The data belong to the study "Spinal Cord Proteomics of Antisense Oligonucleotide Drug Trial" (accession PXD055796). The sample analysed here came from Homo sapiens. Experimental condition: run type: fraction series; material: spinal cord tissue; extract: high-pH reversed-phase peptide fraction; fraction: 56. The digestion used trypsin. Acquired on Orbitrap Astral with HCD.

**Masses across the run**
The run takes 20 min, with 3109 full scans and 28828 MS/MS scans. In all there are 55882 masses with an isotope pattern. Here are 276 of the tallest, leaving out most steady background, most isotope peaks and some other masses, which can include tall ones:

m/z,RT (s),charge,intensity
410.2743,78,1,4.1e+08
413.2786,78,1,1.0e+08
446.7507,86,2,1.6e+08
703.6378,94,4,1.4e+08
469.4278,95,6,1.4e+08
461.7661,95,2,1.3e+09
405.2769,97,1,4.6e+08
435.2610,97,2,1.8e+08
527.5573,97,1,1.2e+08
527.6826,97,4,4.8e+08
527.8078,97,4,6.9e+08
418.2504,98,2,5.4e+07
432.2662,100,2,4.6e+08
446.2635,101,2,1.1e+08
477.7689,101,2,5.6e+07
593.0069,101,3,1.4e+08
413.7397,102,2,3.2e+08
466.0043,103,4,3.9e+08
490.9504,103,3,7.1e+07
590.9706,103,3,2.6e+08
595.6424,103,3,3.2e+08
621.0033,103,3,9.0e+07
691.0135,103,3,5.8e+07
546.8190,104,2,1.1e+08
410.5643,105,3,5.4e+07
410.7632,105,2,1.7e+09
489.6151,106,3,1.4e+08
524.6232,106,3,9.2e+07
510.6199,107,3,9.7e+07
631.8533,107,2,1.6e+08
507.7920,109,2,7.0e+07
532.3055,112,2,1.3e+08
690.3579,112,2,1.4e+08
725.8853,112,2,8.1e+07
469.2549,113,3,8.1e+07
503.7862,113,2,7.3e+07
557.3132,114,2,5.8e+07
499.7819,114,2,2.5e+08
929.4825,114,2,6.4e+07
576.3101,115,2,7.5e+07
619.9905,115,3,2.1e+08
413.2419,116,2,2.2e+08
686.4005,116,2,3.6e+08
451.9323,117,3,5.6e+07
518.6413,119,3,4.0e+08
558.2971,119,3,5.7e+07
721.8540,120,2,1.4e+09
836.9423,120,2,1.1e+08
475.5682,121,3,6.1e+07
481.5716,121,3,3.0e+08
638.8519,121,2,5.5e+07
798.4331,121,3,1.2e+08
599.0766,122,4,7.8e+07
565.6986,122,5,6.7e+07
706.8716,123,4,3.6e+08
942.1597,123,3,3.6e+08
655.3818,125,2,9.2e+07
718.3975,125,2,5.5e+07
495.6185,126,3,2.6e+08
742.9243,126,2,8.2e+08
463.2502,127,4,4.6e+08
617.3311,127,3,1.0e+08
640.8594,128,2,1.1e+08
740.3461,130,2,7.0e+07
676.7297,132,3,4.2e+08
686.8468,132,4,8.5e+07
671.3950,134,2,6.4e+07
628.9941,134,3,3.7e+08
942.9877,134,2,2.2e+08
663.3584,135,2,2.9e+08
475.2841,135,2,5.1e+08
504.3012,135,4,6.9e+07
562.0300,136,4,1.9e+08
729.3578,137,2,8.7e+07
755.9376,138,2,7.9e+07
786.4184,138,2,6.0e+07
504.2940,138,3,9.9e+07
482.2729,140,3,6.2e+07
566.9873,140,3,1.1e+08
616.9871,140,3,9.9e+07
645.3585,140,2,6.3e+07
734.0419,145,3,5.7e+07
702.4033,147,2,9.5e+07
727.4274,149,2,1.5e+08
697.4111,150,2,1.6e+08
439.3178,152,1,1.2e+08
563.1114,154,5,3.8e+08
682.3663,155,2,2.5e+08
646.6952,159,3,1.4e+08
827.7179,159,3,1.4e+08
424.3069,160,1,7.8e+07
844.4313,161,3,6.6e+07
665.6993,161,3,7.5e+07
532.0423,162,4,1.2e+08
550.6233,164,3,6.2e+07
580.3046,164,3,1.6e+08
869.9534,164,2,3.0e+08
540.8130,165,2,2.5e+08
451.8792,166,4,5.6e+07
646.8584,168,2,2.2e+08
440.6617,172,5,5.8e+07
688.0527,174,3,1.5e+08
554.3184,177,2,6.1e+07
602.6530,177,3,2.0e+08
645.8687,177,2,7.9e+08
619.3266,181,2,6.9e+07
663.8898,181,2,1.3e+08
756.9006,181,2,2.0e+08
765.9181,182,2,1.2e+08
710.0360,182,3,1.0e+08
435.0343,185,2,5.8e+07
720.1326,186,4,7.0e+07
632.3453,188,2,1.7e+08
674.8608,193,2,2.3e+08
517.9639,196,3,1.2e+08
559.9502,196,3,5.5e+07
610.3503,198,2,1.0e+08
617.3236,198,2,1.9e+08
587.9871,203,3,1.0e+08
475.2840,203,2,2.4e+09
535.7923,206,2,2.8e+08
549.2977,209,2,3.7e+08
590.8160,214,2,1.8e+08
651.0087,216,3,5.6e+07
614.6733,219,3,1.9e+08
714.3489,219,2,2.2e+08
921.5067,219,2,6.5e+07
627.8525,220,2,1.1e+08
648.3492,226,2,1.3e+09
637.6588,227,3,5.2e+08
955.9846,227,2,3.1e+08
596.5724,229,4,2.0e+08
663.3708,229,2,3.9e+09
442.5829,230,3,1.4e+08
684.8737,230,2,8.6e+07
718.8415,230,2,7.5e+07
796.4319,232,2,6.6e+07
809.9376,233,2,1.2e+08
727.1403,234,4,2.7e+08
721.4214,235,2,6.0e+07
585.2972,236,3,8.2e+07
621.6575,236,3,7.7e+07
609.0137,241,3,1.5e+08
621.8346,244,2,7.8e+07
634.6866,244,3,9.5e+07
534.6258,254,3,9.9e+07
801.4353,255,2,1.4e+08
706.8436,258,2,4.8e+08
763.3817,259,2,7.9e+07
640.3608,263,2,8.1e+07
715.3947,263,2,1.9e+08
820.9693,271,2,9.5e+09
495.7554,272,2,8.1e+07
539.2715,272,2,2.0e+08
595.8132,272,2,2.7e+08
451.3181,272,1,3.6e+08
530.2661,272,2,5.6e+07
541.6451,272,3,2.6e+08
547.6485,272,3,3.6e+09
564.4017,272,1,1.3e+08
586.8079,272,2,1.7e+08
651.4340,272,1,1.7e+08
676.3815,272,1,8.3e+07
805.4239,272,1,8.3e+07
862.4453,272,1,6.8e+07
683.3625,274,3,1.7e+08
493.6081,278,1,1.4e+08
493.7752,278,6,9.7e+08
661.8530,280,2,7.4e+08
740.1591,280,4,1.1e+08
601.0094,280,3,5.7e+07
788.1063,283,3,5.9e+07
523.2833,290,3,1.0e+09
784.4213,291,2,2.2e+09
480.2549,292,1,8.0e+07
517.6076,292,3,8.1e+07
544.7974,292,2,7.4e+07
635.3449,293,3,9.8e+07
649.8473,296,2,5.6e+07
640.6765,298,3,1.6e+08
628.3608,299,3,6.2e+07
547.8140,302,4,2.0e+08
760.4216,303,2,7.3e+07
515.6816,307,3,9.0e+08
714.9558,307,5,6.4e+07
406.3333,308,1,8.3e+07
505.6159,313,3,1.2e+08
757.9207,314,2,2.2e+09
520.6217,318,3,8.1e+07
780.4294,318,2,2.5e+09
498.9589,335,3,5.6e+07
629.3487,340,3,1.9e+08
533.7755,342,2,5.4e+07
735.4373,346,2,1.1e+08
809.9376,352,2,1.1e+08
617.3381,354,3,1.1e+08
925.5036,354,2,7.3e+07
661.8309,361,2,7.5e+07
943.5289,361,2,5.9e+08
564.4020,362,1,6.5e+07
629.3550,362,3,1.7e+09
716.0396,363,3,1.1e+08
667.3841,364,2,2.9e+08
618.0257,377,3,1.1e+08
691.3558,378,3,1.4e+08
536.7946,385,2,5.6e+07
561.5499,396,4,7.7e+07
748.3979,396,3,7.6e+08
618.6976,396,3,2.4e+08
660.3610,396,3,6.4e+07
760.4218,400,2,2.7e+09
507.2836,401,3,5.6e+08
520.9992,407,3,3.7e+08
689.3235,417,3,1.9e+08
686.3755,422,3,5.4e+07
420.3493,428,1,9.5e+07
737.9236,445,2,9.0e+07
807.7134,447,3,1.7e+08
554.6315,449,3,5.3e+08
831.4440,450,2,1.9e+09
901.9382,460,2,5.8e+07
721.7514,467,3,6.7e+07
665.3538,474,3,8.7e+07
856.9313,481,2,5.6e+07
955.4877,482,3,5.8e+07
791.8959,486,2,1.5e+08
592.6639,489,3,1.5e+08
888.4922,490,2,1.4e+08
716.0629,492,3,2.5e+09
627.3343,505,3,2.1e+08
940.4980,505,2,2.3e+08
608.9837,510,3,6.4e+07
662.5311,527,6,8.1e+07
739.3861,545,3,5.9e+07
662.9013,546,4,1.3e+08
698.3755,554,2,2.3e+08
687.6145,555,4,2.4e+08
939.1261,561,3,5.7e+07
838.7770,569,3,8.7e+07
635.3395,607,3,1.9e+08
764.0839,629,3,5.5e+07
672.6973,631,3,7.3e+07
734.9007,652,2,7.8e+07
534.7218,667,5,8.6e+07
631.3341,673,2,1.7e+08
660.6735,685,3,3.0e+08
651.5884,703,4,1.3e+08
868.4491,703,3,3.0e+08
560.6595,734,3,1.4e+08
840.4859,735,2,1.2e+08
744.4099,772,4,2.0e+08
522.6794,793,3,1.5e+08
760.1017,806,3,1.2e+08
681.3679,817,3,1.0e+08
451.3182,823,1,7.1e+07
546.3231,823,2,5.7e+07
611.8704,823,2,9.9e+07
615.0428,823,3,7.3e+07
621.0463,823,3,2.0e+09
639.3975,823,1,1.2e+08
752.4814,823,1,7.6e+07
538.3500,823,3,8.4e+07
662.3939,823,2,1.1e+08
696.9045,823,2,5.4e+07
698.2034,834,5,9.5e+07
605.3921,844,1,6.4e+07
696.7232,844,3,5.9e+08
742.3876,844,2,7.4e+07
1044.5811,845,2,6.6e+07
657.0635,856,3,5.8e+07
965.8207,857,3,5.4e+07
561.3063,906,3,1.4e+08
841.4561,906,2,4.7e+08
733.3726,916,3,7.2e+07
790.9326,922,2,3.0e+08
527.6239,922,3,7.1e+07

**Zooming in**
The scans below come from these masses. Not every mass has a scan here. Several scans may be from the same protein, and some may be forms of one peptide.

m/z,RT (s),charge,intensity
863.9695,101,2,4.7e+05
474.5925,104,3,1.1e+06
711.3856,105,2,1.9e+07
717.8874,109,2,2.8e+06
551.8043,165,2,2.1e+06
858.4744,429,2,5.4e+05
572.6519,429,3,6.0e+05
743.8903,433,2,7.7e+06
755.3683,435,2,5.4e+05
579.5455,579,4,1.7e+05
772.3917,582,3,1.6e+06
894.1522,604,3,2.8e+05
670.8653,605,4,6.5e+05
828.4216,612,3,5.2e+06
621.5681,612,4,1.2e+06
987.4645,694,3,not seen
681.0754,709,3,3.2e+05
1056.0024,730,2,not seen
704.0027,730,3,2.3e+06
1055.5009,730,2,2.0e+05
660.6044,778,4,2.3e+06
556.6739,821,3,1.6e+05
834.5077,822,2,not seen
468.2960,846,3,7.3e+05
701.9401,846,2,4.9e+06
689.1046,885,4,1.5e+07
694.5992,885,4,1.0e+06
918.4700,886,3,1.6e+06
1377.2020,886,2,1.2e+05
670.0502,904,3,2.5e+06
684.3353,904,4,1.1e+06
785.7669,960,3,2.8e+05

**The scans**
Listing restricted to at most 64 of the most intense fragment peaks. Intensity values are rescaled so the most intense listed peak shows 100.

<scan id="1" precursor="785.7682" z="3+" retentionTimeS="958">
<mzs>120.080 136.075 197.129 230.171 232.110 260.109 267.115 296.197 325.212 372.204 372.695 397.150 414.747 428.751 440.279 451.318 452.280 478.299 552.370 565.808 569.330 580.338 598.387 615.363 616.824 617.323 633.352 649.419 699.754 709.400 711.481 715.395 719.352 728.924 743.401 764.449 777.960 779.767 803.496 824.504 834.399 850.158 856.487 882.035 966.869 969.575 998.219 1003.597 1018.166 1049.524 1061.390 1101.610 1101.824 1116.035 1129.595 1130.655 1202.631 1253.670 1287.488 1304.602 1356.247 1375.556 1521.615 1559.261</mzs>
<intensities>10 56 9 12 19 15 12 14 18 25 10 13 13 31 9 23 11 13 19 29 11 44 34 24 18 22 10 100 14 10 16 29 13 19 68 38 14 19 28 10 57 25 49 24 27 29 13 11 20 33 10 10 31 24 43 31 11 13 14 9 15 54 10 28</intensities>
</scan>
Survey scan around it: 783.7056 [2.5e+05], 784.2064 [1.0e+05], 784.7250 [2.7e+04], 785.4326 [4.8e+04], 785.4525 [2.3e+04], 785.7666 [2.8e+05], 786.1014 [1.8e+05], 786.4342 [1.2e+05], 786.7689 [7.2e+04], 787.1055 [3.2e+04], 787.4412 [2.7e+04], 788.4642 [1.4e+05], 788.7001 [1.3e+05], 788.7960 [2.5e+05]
Annotated peaks: y1 451.318; y2 552.370; y3 649.419; y3²⁺ 325.212; y4 764.449; b1 452.280; b2 580.338; b3 743.401; b4 856.487; b5 969.575; b6 1129.595; a6 1101.610; p-H2O³⁺ 779.767; Imm-F 120.080; Imm-Y 136.075
Sequence: [TMTpro]-FQYLLC[Carbamidomethyl]VLSYDPTK[TMTpro], probability 99%
Protein: Thiopurine S-methyltransferase (TPMT, P51580)

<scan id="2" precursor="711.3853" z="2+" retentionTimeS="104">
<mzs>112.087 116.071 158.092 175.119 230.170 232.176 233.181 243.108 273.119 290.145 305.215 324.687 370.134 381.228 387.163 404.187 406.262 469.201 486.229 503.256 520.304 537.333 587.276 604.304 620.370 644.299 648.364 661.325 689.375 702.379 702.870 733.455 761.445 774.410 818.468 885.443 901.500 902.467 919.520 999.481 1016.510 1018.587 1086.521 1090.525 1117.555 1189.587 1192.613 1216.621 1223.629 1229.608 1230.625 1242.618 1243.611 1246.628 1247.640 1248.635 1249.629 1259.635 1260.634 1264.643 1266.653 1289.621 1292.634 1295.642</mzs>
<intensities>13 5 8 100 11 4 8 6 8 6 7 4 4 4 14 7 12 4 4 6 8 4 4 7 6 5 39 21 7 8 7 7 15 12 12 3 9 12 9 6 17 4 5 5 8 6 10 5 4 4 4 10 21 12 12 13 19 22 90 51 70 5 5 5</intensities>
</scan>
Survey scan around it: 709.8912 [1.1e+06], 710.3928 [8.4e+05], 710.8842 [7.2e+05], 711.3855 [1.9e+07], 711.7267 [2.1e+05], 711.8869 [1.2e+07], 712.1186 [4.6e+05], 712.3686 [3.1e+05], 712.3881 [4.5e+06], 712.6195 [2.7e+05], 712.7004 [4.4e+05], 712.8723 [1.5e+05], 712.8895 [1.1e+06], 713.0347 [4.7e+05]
Annotated peaks: y1 175.119; y2 290.145; y3 404.187; y4 503.256; y5 604.304; y6 661.325; y7 774.410; y8 902.467; y9 1016.510; b1 406.262; b2 520.304; b3 648.364; b4 761.445; b5 818.468; b6 919.520; b7 1018.587; y1-NH3 158.092; y2-NH3 273.119; y3-NH3 387.163; y4-NH3 486.229; y5-NH3 587.276; y6-NH3 644.299; y8-NH3 885.443; y9-NH3 999.481; b6-H2O 901.500; b9-NH3 1230.625; a3 620.370; a4 733.455; p-H2O²⁺ 702.379; p-NH3²⁺ 702.870; internal-NQ 243.108; Imm-R-NH3 112.087; tag ion 305.215
Sequence: [TMTpro]-TNQIGTVNDR, probability 99%
Protein: IST1 homolog (IST1, P53990)

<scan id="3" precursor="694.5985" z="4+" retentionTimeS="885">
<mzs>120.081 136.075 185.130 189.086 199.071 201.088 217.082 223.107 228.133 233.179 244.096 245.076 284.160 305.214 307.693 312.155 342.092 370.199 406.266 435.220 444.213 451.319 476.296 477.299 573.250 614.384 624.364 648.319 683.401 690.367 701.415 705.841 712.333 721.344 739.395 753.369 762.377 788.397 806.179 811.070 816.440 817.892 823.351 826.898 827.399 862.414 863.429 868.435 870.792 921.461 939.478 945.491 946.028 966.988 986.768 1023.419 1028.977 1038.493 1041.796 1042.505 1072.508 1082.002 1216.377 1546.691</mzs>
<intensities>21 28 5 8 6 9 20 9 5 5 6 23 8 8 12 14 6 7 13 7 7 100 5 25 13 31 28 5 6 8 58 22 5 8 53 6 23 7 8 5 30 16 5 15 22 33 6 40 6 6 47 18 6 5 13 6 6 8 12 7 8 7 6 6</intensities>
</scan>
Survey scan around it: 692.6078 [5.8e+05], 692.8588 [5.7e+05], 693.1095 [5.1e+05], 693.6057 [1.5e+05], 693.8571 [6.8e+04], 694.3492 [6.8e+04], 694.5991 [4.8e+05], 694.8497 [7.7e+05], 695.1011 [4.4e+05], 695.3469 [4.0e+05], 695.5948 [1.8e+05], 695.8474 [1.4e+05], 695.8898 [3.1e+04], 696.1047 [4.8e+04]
Annotated peaks: y1 451.319; y2 614.384; y2²⁺ 307.693; y3 701.415; y4 816.440; y5 945.491; y9²⁺ 705.841; y10²⁺ 762.377; y11²⁺ 826.898; y12²⁺ 862.414; b1 406.266; b2 477.299; b3 624.364; b4 739.395; b5 868.435; b6 939.478; y3-H2O 683.401; y6-NH3 1042.505; y10-H2O²⁺ 753.369; y11-H2O²⁺ 817.892; b6-H2O 921.461; internal-AI 185.130; internal-EA 201.088; internal-DE-CO 217.082; internal-LN 228.133; internal-DE 245.076; Imm-F 120.081; Imm-Y 136.075; tag ion 305.214; y11²⁺ iso1 827.399
Sequence: [TMTpro]-TAFDEAIAELDTLNEDSYK[TMTpro] + a sodium ion in place of a proton (+21.982 Da) (site open), probability 90%
Protein: 14-3-3 protein theta (YWHAQ, P27348)

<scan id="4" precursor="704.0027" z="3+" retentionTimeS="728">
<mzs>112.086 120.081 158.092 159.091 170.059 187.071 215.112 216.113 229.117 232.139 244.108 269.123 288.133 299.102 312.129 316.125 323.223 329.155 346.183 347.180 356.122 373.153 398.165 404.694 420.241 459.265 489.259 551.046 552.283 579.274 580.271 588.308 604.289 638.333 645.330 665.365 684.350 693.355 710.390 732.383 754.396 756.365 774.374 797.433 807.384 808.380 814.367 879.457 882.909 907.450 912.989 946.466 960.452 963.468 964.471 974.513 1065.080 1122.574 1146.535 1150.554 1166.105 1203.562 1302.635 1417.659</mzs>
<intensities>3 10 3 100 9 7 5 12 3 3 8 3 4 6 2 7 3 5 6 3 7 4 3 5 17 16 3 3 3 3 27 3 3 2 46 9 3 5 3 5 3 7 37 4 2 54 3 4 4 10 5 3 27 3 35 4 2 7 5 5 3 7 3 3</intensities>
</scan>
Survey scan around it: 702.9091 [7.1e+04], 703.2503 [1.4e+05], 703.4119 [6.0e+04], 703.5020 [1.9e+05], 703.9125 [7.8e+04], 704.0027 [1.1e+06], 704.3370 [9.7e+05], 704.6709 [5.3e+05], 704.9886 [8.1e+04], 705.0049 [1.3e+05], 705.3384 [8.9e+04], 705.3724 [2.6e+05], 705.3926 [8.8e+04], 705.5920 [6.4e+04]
Annotated peaks: y2 232.139; y3 346.183; y4 459.265; y5 588.308; y6 645.330; y7 774.374; y8 960.452; y9 1146.535; y10 1203.562; y11 1302.635; y12 1417.659; b1 420.241; b2 580.271; b3 693.355; b4 808.380; b5 907.450; b6 964.471; b7 1150.554; y1-NH3 158.092; y2-NH3 215.112; y3-NH3 329.155; y7-H2O 756.365; b6-H2O 946.466; a2 552.283; a3 665.365; a5 879.457; internal-EG 187.071; internal-GW-CO 216.113; internal-ID 229.117; internal-GW 244.108; Imm-R-NH3 112.086; Imm-W 159.091
Sequence: [TMTpro]-DC[Carbamidomethyl]IDVGWWEGELNGR, probability 99%
Protein: SH3 domain-containing kinase-binding protein 1 (SH3KBP1, Q96B97)

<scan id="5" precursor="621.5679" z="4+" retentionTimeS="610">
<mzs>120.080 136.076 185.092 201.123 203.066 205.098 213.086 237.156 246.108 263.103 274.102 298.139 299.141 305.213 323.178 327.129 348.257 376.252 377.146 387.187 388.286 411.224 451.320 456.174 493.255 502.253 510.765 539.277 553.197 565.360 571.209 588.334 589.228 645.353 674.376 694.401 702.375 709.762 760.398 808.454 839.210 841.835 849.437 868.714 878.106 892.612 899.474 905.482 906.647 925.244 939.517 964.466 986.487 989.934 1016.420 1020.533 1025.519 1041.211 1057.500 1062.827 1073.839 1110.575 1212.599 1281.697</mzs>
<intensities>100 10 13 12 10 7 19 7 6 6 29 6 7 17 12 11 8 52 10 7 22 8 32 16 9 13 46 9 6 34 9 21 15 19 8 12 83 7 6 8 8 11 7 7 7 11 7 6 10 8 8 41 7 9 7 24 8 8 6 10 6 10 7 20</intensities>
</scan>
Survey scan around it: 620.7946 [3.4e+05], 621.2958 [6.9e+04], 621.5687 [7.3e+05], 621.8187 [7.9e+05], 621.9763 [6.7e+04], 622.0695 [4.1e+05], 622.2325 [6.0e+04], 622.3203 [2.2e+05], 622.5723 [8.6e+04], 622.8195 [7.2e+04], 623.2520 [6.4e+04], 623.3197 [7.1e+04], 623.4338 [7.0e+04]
Annotated peaks: y1 451.320; y2 565.360; y3 694.401; y4 808.454; y6 1020.533; y6²⁺ 510.765; y11²⁺ 760.398; b1 376.252; b3 588.334; b4 645.353; b5 702.375; b6 849.437; b7 964.466; y5-H2O 905.482; y6-NH3²⁺ 502.253; a1 348.257; a5 674.376; internal-PD-CO 185.092; internal-LS 201.123; internal-SD 203.066; internal-GF 205.098; internal-PD 213.086; internal-FD 263.103; internal-SDA 274.102; internal-PDN 327.129; internal-DGGF 377.146; internal-LSDA 387.187; internal-PDNE 456.174; internal-PDGGFD 589.228; Imm-F 120.080; tag ion 305.213
Sequence: [TMTpro]-APDGGFDLSDALPDNENK[TMTpro], probability 99%
Protein: CD99 antigen (CD99, P14209)

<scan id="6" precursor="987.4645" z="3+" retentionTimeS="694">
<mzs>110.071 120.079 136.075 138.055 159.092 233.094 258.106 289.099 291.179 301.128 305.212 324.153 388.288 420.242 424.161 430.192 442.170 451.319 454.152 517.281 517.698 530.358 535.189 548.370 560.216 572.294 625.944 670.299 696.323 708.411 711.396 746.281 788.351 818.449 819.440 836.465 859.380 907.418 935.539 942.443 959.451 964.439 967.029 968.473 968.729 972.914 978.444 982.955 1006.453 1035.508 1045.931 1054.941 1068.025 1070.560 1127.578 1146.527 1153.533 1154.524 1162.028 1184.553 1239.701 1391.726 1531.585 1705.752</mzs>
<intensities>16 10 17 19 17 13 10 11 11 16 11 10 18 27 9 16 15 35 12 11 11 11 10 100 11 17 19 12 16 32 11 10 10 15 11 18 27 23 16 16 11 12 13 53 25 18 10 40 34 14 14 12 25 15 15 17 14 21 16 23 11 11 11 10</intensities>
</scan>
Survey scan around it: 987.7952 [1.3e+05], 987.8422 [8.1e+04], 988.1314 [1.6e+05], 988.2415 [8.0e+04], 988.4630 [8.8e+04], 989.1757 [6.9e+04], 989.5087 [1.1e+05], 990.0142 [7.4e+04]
Annotated peaks: y1 451.319; y2 548.370; y3 708.411; y4 836.465; y5 935.539; b1 420.242; b3 696.323; b4 859.380; b5 1006.453; b6 1153.533; y4-H2O 818.449; y4-NH3 819.440; Imm-F 120.079; Imm-Y 136.075; Imm-W 159.092
Sequence: [TMTpro]-DM[Oxidation]EYFFGENWEEQVQC[Carbamidomethyl]PK[TMTpro], probability 99%
Protein: Heme oxygenase 2 (HMOX2, P30519)

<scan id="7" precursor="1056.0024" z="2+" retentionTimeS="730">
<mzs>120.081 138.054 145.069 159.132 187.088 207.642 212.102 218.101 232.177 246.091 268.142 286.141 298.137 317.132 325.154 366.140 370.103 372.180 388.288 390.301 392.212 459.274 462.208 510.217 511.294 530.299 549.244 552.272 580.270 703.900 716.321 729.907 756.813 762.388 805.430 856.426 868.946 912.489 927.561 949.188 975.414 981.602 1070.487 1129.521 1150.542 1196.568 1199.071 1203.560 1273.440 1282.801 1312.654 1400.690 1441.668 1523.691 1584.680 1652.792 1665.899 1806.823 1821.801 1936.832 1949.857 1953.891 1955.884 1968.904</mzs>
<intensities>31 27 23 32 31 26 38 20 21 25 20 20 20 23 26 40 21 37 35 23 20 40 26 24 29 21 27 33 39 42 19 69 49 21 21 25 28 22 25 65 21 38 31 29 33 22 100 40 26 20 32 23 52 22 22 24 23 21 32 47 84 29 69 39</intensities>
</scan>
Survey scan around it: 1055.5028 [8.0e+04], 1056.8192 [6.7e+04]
Annotated peaks: y4 459.274; y10 1203.560; b2 580.270; b7 1150.542; y9-NH3 1129.521; a2 552.272
Sequence: [TMTpro]-DC[Carbamidomethyl]IDVGWWEGELNGR selected as M+1, probability 50%
Protein: SH3 domain-containing kinase-binding protein 1 (SH3KBP1, Q96B97), if the peptide is right

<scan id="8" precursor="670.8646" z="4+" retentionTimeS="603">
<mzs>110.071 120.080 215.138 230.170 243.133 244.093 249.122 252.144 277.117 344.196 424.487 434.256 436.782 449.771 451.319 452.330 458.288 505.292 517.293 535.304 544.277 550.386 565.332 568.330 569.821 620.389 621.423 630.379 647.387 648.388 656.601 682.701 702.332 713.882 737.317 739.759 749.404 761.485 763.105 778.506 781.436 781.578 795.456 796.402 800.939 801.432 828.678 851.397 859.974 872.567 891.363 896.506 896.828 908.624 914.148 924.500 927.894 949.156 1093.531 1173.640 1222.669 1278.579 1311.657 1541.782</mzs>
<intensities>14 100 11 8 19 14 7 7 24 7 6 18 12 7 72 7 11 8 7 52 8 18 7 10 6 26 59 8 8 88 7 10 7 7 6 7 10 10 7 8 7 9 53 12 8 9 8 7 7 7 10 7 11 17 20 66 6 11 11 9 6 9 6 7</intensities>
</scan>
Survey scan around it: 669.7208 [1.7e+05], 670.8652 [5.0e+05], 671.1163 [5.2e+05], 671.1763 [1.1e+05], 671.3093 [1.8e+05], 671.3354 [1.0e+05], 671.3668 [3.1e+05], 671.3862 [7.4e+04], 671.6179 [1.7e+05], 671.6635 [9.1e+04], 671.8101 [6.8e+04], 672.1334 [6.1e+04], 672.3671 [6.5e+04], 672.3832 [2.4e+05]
Annotated peaks: y1 451.319; y2 550.386; y3 621.423; b1 434.256; b2 535.304; b3 648.388; b4 795.456; b5 924.500; y10-NH3²⁺ 749.404; b2-H2O 517.293; b3-H2O 630.379; a3 620.389; a5 896.506; internal-TI 215.138; internal-EL 243.133; internal-FE-CO 249.122; internal-FE 277.117; Imm-H 110.071; Imm-F 120.080
Sequence: [TMTpro]-ETIFELEDEVEQHRAVK[TMTpro], probability 99%
Protein: Cytospin-A (SPECC1L, Q69YQ0)

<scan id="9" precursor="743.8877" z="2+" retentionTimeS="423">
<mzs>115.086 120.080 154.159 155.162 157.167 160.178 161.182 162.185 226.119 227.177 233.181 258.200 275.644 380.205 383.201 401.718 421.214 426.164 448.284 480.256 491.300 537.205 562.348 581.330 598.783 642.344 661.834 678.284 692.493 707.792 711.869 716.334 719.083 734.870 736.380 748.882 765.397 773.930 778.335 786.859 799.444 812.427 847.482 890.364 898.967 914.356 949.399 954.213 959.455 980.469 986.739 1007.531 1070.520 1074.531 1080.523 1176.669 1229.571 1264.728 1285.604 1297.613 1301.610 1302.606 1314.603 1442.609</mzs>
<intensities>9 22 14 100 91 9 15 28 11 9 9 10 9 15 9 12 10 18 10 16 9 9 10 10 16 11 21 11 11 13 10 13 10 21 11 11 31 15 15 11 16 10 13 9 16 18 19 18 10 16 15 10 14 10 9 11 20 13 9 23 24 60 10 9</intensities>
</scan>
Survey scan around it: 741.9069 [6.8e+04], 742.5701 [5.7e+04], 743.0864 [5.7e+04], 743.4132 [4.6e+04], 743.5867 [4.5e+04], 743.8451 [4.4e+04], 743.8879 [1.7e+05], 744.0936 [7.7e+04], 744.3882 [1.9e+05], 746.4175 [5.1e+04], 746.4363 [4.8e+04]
Annotated peaks: none
Sequence: unassigned

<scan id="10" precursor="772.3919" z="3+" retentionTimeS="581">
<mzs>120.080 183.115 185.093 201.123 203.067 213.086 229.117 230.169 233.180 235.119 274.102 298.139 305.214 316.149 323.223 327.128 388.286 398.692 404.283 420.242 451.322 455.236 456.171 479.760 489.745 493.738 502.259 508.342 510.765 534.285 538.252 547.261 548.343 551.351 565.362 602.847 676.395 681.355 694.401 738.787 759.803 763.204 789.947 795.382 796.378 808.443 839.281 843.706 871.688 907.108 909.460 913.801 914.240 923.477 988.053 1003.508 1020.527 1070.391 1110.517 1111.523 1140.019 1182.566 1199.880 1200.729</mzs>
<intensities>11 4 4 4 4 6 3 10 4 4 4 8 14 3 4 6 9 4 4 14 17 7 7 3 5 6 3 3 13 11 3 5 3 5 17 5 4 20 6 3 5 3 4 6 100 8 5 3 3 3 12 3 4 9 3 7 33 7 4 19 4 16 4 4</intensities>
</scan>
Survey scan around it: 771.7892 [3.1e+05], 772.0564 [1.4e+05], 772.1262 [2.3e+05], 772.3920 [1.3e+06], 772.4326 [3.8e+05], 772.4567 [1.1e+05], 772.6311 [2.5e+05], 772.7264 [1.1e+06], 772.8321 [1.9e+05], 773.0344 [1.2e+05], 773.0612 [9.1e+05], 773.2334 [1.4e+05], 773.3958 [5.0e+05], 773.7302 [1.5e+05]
Relative to scan 5, the neutral mass is about 168.09 Da lighter. Shared peaks include that scan's y1, y2, y3, y4, y6 and y6²⁺. Shifted by that mass: scan 5's b3 to 420.242 (b1 here), b5 to 534.285 (b3 here), b6 to 681.355 (b4 here), b7 to 796.378 (b5 here).
Annotated peaks: y1 451.322; y2 565.362; y3 694.401; y4 808.443; y5 923.477; y6 1020.527; y6²⁺ 510.765; b1 420.242; b3 534.285; b4 681.355; b5 796.378; b6 909.460; b8 1111.523; b9 1182.566; y2-NH3 548.343; y3-H2O 676.395; y6-NH3 1003.508; y6-NH3²⁺ 502.259; internal-PD-CO 185.093; internal-LS 201.123; internal-SD 203.067; internal-PD 213.086; internal-DL 229.117; internal-SDA 274.102; internal-DLS-H2O 298.139; internal-DLS 316.149; internal-PDN 327.128; internal-PDNE 456.171; Imm-F 120.080; tag ion 305.214
Sequence: [TMTpro]-DGGFDLSDALPDNENK[TMTpro], probability 99%
Protein: CD99 antigen (CD99, P14209)

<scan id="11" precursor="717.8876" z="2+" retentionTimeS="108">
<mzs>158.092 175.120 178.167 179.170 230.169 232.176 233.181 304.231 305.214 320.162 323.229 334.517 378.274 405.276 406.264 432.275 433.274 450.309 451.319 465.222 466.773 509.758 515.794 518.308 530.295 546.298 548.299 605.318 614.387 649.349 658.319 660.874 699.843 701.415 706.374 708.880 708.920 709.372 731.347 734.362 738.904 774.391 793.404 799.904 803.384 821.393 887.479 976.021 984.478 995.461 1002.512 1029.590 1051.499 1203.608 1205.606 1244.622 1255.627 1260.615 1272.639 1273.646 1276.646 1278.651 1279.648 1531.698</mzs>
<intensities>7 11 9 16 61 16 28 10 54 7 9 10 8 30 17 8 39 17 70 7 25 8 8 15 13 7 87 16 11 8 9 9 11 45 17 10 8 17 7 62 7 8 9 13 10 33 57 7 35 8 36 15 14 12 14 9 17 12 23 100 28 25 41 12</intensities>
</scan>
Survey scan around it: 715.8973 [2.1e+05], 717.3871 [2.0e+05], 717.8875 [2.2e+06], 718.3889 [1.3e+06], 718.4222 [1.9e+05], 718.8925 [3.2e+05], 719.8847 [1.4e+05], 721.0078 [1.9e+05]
Annotated peaks: y1 451.319; y2 614.387; y3 701.415; y5 887.479; y6 1002.512; b1 433.274; b2 548.299; b3 605.318; b4 734.362; b5 821.393; b2-H2O 530.295; b5-H2O 803.384; a1 405.276; a5 793.404; p-H2O²⁺ 708.880; p-NH3²⁺ 709.372; tag ion 305.214
Sequence: [TMTpro]-QDGESYK[TMTpro], probability 99%
Protein: Junctional adhesion molecule C (JAM3, Q9BX67)

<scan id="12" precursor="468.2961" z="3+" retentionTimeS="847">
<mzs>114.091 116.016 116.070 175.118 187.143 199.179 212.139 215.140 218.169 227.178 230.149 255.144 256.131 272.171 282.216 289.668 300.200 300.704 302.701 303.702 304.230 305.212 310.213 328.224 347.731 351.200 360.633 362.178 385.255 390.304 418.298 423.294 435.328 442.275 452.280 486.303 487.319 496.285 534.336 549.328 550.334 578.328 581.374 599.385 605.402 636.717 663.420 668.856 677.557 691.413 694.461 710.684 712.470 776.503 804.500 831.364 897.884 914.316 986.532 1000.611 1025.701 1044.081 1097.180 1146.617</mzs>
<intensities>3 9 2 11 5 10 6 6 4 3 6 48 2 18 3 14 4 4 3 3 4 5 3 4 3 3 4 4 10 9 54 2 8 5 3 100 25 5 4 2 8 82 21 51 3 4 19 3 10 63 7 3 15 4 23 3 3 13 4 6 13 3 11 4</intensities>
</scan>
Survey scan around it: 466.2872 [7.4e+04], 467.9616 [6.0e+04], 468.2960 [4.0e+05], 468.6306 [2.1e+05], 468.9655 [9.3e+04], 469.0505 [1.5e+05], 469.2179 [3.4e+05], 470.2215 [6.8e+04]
Annotated peaks: y1 175.118; y2 272.171; y3 385.255; y4 486.303; y5 599.385; y5²⁺ 300.200; y6 712.470; b1 418.298; b2 578.328; b3 691.413; b4 804.500; y2-NH3 255.144; y5-H2O 581.374; y6-H2O 694.461; y6-H2O²⁺ 347.731; b6-H2O 1000.611; a1 390.304; a2 550.334; a3 663.420; a4 776.503; internal-LT-CO 187.143; internal-LT 215.140; internal-LLT-H2O 310.213; internal-LLT 328.224; tag ion 305.212
Sequence: [TMTpro]-LC[Carbamidomethyl]LLLTLPR, probability 99%
Protein: WD repeat-containing protein 47 (WDR47, O94967)

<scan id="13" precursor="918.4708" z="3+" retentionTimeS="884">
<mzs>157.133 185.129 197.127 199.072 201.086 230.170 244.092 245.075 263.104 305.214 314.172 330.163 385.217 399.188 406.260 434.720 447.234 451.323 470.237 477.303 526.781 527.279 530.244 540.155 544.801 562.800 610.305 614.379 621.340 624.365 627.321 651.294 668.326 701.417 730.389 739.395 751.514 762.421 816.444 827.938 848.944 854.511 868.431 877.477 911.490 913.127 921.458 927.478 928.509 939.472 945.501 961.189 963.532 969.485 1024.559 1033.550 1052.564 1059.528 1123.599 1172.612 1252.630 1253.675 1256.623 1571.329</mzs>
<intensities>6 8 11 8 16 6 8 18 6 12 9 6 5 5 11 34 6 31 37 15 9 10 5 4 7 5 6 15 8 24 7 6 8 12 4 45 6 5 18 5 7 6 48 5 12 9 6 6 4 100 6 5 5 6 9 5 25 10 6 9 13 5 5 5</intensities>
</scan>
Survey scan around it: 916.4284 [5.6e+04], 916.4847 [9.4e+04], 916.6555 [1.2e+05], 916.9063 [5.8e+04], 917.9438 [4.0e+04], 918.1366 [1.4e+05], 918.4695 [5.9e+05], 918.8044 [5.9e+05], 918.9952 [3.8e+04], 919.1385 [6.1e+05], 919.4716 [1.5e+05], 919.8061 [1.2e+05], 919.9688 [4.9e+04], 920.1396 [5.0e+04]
Against scan 3, the neutral mass is about 21.97 Da lighter. The peaks in common include that scan's b4, b5, b6, y1, y2, y3, y4 and y5.
Annotated peaks: y1 451.323; y2 614.379; y3 701.417; y4 816.444; y5 945.501; y6 1059.528; y7 1172.612; b1 406.260; b2 477.303; b3 624.365; b4 739.395; b5 868.431; b6 939.472; b7 1052.564; b8 1123.599; b9 1252.630; y5-H2O 927.478; y8-NH3 1256.623; b6-H2O 921.458; a7 1024.559; internal-AI-CO 157.133; internal-AI 185.129; internal-EA 201.086; internal-NE 244.092; internal-DE 245.075; internal-FD 263.104; internal-EAI 314.172; internal-LDT 330.163; tag ion 305.214
Sequence: [TMTpro]-TAFDEAIAELDTLNEDSYK[TMTpro], probability 99%
Protein: 14-3-3 protein theta (YWHAQ, P27348)

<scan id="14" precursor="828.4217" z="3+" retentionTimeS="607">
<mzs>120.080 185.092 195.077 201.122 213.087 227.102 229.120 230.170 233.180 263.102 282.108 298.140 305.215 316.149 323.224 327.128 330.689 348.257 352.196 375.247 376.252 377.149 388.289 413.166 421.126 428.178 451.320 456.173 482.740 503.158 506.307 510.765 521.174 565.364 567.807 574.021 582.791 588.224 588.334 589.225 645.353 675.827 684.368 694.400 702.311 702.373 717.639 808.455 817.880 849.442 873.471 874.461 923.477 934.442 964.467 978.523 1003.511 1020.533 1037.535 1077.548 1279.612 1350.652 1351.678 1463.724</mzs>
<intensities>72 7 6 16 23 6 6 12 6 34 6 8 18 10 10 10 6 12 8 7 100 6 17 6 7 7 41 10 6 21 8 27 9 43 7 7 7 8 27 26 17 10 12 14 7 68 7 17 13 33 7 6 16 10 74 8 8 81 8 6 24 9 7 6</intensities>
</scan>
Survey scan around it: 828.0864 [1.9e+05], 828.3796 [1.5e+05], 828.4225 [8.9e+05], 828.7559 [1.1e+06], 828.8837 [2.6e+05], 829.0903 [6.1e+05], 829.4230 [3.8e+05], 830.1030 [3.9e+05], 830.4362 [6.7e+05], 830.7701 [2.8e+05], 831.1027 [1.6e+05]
Same neutral mass as scan 5, at another charge and at about the same time. The peaks in common include scan 5's b6, b7, y1, y2, y3, y4, y6 and y6²⁺.
Annotated peaks: y1 451.320; y2 565.364; y3 694.400; y4 808.455; y5 923.477; y6 1020.533; y6²⁺ 510.765; b1 376.252; b3 588.334; b4 645.353; b5 702.373; b6 849.442; b7 964.467; b8 1077.548; b10 1279.612; b11 1350.652; b12 1463.724; y6-NH3 1003.511; b5-H2O 684.368; a1 348.257; internal-PD-CO 185.092; internal-LS 201.122; internal-PD 213.087; internal-DL 229.120; internal-FD 263.102; internal-DLS-H2O 298.140; internal-DLS 316.149; internal-PDN 327.128; internal-DGGF 377.149; internal-PDNE 456.173; internal-PDGGFD 589.225; Imm-F 120.080; tag ion 305.215
Sequence: [TMTpro]-APDGGFDLSDALPDNENK[TMTpro], probability 99%
Protein: CD99 antigen (CD99, P14209)

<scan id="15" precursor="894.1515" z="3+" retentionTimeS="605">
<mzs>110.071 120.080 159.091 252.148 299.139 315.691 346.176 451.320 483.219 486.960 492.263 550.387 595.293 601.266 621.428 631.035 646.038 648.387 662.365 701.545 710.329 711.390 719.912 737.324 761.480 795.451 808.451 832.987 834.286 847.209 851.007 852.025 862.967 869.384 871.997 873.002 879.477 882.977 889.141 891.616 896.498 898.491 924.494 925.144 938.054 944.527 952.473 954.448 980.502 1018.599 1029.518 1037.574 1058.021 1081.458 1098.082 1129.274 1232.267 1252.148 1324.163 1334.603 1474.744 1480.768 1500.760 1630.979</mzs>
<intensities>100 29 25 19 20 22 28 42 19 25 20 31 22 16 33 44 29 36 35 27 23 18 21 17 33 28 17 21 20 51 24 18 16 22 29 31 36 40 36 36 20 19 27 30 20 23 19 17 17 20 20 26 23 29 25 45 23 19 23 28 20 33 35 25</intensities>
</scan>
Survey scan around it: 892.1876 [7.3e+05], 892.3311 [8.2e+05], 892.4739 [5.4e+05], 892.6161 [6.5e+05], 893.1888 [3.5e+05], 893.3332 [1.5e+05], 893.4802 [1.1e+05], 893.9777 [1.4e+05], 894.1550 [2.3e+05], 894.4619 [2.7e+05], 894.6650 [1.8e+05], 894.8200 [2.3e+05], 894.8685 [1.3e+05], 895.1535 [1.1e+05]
Same neutral mass as scan 8, in a different charge state and at about the same time. Shared peaks include scan 8's b3, b4, b5, y1, y2 and y3.
Annotated peaks: y1 451.320; y2 550.387; y3 621.428; b3 648.387; b4 795.451; b5 924.494; b6 1037.574; b13²⁺ 952.473; a5 896.498; Imm-H 110.071; Imm-F 120.080
Sequence: [TMTpro]-ETIFELEDEVEQHRAVK[TMTpro], probability 99%
Protein: Cytospin-A (SPECC1L, Q69YQ0)

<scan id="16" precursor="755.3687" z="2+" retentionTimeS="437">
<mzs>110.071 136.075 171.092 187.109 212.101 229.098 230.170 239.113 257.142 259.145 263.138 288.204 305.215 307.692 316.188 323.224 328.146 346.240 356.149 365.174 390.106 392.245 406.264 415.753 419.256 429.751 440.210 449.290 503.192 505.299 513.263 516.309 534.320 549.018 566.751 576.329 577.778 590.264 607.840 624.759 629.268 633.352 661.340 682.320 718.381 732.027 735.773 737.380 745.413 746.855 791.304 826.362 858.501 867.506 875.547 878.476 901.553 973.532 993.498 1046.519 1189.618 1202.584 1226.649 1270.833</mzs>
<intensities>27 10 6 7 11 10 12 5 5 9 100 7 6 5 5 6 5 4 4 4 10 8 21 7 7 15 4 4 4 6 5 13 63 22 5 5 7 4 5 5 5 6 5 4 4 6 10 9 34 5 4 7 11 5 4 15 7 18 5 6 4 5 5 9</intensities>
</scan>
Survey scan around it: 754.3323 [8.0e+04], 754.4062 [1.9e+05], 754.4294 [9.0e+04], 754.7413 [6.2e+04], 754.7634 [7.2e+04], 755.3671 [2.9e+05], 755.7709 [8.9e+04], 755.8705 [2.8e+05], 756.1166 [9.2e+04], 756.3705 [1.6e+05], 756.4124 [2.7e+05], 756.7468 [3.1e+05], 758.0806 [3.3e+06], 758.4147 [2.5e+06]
Annotated peaks: y2 263.138; b1 406.264; b2 534.320; b4 745.413; b5 858.501; b6 973.532; b2-H2O 516.309; p-NH3²⁺ 746.855; internal-PN 212.101; internal-DNC[Carbamidomethyl] 390.106; internal-PNLD 440.210; internal-LDNC[Carbamidomethyl] 503.192; tag ion 305.215
Sequence: [TMTpro]-TQPNLDNC[Carbamidomethyl]PF, probability 99%
Protein: Cystatin-C (CST3, P01034)

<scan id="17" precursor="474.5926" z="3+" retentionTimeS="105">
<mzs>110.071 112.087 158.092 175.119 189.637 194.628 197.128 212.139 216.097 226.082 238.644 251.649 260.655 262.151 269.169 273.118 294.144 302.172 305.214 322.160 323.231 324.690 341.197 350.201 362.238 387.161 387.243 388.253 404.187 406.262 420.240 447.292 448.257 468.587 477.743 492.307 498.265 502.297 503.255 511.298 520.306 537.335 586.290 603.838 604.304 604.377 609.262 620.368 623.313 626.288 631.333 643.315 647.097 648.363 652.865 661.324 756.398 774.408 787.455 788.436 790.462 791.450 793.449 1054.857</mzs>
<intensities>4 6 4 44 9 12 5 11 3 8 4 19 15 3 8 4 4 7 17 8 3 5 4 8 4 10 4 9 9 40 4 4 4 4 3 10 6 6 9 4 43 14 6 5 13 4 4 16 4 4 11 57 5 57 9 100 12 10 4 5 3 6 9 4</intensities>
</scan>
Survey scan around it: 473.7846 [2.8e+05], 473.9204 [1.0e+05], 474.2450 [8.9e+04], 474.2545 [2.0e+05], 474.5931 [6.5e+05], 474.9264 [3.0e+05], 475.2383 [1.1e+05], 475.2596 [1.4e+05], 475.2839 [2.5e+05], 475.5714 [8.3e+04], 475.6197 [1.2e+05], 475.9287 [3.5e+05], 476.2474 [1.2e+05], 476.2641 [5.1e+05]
Same neutral mass as scan 2, at another charge and at about the same time. Recurring here: scan 2's b2, b3, y1, y3, y4, y5, y6 and y7.
Annotated peaks: y1 175.119; y3 404.187; y4 503.255; y5 604.304; y6 661.324; y7 774.408; b1 406.262; b2 520.306; b3 648.363; y1-NH3 158.092; y2-NH3 273.118; y3-NH3 387.161; y5-H2O 586.290; y5-NH3²⁺ 294.144; y6-H2O 643.315; y6-H2O²⁺ 322.160; y7-H2O 756.398; b2-H2O 502.297; b3-NH3 631.333; a2 492.307; a3 620.368; p-H2O³⁺ 468.587; Imm-R-NH3 112.087; tag ion 305.214
Sequence: [TMTpro]-TNQIGTVNDR, probability 99%
Protein: IST1 homolog (IST1, P53990)

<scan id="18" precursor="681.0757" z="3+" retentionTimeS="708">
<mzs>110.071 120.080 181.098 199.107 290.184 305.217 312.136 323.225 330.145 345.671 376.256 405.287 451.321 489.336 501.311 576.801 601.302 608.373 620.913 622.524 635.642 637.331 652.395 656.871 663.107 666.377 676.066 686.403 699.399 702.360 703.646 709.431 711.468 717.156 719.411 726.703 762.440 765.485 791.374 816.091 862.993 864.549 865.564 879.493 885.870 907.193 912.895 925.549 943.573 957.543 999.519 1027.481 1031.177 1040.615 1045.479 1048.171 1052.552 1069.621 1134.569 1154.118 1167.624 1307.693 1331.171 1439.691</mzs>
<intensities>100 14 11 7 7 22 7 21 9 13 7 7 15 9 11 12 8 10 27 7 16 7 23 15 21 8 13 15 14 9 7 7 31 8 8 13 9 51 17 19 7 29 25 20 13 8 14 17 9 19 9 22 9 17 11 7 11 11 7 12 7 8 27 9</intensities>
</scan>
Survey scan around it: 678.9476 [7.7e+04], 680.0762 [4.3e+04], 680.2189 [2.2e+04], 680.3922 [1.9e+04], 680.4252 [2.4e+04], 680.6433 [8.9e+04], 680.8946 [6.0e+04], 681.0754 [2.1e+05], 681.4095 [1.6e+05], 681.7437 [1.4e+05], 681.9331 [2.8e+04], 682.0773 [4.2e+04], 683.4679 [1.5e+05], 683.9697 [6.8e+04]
Annotated peaks: y1 451.321; y3 711.468; y5 943.573; y6 1040.615; b1 376.256; b2 489.336; b3 652.395; b4 765.485; b5 864.549; b6²⁺ 501.311; y5-H2O 925.549; y9-H2O²⁺ 686.403; b9-H2O²⁺ 656.871; Imm-H 110.071; Imm-F 120.080; tag ion 305.217
Sequence: [TMTpro]-ALYIVHPTMFIK[TMTpro], probability 99%
Protein: Rho GTPase-activating protein 1 (ARHGAP1, Q07960)

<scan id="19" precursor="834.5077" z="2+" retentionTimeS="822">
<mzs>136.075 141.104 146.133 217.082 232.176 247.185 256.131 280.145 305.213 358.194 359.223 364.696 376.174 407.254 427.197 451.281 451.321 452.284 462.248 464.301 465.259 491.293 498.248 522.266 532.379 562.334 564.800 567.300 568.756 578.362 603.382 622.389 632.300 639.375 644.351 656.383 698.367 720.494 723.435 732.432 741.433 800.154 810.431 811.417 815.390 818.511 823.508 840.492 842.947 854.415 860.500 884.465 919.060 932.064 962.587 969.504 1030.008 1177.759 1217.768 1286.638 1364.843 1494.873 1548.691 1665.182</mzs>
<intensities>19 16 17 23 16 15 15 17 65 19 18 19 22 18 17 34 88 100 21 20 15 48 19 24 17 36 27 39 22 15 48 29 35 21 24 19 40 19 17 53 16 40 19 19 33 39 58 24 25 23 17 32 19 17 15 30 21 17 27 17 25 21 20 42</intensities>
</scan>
Annotated peaks: y1 451.321; y4 823.508; b1 491.293; b2 562.334; b4 732.432; y2-H2O 532.379; tag ion 305.213
Sequence: [TMTpro]-WALGISWVK[TMTpro], probability 95%
Protein: Oligophrenin-1 (OPHN1, O60890)

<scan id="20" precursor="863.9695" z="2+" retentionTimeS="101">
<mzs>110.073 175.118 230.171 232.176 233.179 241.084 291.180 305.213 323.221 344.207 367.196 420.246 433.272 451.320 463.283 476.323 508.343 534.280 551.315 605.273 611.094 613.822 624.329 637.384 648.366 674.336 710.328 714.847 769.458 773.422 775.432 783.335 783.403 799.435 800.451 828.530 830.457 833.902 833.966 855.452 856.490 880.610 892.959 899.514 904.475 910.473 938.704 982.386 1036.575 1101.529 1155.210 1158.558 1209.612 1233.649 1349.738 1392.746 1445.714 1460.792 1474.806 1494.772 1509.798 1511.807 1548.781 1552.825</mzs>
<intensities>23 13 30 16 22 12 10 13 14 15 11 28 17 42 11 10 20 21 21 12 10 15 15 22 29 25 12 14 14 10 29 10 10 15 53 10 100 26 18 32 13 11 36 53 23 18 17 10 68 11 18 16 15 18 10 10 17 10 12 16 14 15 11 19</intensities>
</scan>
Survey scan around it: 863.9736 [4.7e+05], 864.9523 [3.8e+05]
Annotated peaks: y1 451.320; y2 508.343; y3 637.384; y4 800.451; y5 899.514; y6 1036.575; b1 420.246; b3-NH3 674.336; b5-NH3 910.473; p-NH3²⁺ 855.452; Imm-H 110.073; tag ion 305.213
Sequence: [TMTpro]-DN[Deamidated]RHVYEGK[TMTpro], probability 90%
Protein: Formin-like protein 2 (FMNL2, Q96PY5)

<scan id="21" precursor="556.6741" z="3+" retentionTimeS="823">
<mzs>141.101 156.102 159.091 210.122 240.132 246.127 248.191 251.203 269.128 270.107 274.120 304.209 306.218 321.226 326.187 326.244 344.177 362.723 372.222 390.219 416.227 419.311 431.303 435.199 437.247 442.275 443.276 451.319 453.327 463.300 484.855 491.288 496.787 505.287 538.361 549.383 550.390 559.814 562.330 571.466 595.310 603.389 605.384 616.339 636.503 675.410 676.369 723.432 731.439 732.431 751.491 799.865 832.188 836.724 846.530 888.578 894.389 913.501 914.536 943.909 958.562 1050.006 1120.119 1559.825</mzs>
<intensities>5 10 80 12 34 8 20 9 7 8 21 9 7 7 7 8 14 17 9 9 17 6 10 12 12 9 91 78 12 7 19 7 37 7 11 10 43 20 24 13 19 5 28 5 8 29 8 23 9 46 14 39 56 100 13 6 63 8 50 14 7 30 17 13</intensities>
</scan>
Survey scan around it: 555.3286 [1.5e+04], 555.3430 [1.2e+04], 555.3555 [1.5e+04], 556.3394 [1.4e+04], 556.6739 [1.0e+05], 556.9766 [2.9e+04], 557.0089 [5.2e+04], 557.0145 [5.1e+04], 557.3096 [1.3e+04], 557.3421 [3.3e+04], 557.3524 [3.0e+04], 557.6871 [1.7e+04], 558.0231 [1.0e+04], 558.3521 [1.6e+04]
Same neutral mass as scan 19, in a different charge state and at about the same time. Shared peaks include scan 19's b1, b2, b4 and y1.
Annotated peaks: y1 451.319; y2 550.390; b1 491.288; b2 562.330; b3 675.410; b4 732.431; b6-H2O 914.536; a1 463.300; Imm-W 159.091
Sequence: [TMTpro]-WALGISWVK[TMTpro], probability 98%
Protein: Oligophrenin-1 (OPHN1, O60890)

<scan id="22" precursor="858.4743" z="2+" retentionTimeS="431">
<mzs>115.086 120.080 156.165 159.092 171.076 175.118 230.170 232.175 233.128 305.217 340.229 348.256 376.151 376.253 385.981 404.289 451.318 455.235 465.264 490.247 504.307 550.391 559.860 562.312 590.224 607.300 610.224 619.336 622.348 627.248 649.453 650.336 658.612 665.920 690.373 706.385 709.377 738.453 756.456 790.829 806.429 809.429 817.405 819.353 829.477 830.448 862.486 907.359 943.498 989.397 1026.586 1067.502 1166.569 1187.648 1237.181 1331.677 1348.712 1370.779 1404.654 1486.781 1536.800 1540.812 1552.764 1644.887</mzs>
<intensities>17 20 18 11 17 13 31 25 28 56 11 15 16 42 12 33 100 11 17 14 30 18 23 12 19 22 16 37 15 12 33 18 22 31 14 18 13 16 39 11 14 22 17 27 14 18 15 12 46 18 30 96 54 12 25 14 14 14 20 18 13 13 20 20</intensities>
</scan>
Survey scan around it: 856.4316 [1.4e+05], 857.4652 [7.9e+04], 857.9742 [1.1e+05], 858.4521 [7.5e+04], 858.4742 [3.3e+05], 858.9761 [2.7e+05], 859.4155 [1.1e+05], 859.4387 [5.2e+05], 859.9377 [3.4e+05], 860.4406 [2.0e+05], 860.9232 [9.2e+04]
Annotated peaks: y1 451.318; y2 550.391; y3 649.453; y6 1026.586; b1 376.253; b2 504.307; b3 619.336; b4 690.373; b7 1067.502; b8 1166.569; y5-NH3 862.486; a1 348.256; Imm-F 120.080; tag ion 305.217
Sequence: [TMTpro]-AQDAFDDVVK[TMTpro], probability 99%
Protein: Formin-like protein 2 (FMNL2, Q96PY5)

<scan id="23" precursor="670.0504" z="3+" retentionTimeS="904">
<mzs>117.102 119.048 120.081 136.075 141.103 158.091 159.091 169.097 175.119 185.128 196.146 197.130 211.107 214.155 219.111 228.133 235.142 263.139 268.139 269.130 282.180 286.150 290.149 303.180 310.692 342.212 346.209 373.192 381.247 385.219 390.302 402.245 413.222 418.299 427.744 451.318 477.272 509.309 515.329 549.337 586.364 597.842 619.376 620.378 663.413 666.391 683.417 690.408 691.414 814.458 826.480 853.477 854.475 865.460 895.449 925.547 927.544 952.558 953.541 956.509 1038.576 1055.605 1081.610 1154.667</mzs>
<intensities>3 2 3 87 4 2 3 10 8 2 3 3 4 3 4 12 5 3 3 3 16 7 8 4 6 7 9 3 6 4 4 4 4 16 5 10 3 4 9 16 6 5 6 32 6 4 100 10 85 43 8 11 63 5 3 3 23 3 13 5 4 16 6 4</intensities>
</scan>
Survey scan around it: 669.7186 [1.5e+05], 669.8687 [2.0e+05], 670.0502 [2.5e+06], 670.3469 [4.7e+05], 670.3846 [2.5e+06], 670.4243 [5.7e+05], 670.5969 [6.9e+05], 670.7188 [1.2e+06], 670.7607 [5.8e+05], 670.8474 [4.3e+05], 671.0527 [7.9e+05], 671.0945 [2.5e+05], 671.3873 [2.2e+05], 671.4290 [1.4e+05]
Annotated peaks: y1 175.119; y2 303.180; y3 402.245; y4 515.329; y5 586.364; y6 683.417; y6²⁺ 342.212; y7 814.458; y8 927.544; y9 1055.605; y10 1154.667; b1 418.299; b2 549.337; b3 620.378; b4 691.414; b5 854.475; b6 953.541; b7 1081.610; y1-NH3 158.091; y2-NH3 286.150; y3-NH3 385.219; y6-NH3 666.391; y9-NH3 1038.576; a1 390.302; a4 663.413; a5 826.480; a6 925.547; internal-PA-CO 141.103; internal-PA 169.097; internal-AL 185.128; internal-VQ 228.133; internal-YV-CO 235.142; internal-YV 263.139; internal-PAL 282.180; internal-QLM 373.192; internal-PALV 381.247; internal-LMPA 413.222; internal-PALVQ 509.309; Imm-Y 136.075
Sequence: [TMTpro]-LMAAYVQLMPALVQR, probability 99%
Protein: Mitochondrial import inner membrane translocase subunit Tim10 B (TIMM10B, Q9Y5J6)

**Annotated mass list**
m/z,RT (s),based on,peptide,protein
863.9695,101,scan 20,[TMTpro]-DN[Deamidated]RHVYEGK[TMTpro],FMNL2
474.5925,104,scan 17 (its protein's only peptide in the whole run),[TMTpro]-TNQIGTVNDR,IST1 (rests on one peptide)
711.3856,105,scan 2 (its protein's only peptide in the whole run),[TMTpro]-TNQIGTVNDR,IST1 (rests on one peptide)
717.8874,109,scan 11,[TMTpro]-QDGESYK[TMTpro],JAM3
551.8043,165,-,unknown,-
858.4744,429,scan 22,[TMTpro]-AQDAFDDVVK[TMTpro],FMNL2
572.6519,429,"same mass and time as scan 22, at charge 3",[TMTpro]-AQDAFDDVVK[TMTpro],FMNL2
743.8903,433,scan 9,unknown,-
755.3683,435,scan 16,[TMTpro]-TQPNLDNC[Carbamidomethyl]PF,CST3
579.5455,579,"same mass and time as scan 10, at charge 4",[TMTpro]-DGGFDLSDALPDNENK[TMTpro],CD99
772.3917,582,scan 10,[TMTpro]-DGGFDLSDALPDNENK[TMTpro],CD99
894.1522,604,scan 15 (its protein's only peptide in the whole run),[TMTpro]-ETIFELEDEVEQHRAVK[TMTpro],SPECC1L (rests on one peptide)
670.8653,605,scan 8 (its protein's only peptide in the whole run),[TMTpro]-ETIFELEDEVEQHRAVK[TMTpro],SPECC1L (rests on one peptide)
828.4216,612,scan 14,[TMTpro]-APDGGFDLSDALPDNENK[TMTpro],CD99
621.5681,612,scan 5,[TMTpro]-APDGGFDLSDALPDNENK[TMTpro],CD99
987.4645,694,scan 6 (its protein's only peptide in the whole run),[TMTpro]-DM[Oxidation]EYFFGENWEEQVQC[Carbamidomethyl]PK[TMTpro],HMOX2 (rests on one peptide)
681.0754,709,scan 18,[TMTpro]-ALYIVHPTMFIK[TMTpro],ARHGAP1
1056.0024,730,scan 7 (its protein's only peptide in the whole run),[TMTpro]-DC[Carbamidomethyl]IDVGWWEGELNGR selected as M+1 (only a guess),"SH3KBP1, if the peptide is right (rests on one peptide)"
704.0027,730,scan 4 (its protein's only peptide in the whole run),[TMTpro]-DC[Carbamidomethyl]IDVGWWEGELNGR,SH3KBP1 (rests on one peptide)
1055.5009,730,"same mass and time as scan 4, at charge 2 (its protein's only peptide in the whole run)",[TMTpro]-DC[Carbamidomethyl]IDVGWWEGELNGR,SH3KBP1 (rests on one peptide)
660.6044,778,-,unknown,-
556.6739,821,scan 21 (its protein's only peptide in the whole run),[TMTpro]-WALGISWVK[TMTpro],OPHN1 (rests on one peptide)
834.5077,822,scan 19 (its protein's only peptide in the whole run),[TMTpro]-WALGISWVK[TMTpro],OPHN1 (rests on one peptide)
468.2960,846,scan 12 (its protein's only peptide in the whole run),[TMTpro]-LC[Carbamidomethyl]LLLTLPR,WDR47 (rests on one peptide)
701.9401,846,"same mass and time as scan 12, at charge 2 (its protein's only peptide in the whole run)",[TMTpro]-LC[Carbamidomethyl]LLLTLPR,WDR47 (rests on one peptide)
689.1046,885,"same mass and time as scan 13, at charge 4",[TMTpro]-TAFDEAIAELDTLNEDSYK[TMTpro],YWHAQ
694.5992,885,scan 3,"[TMTpro]-TAFDEAIAELDTLNEDSYK[TMTpro] plus a sodium ion in place of a proton (+21.982 Da), site not determined",YWHAQ
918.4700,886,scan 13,[TMTpro]-TAFDEAIAELDTLNEDSYK[TMTpro],YWHAQ
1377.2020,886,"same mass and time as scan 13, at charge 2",[TMTpro]-TAFDEAIAELDTLNEDSYK[TMTpro],YWHAQ
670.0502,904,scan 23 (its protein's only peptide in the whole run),[TMTpro]-LMAAYVQLMPALVQR,TIMM10B (rests on one peptide)
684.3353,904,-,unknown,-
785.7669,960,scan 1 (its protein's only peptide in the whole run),[TMTpro]-FQYLLC[Carbamidomethyl]VLSYDPTK[TMTpro],TPMT (rests on one peptide)

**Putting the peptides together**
- Scans 5, 10 and 14: 2 peptides of CD99 antigen (CD99, P14209). These scans cover residues 21-38 of its 185 residues.
- Scans 20 and 22: 2 peptides of Formin-like protein 2 (FMNL2, Q96PY5). These scans cover residues 947-956 and 1039-1047 of its 1086 residues.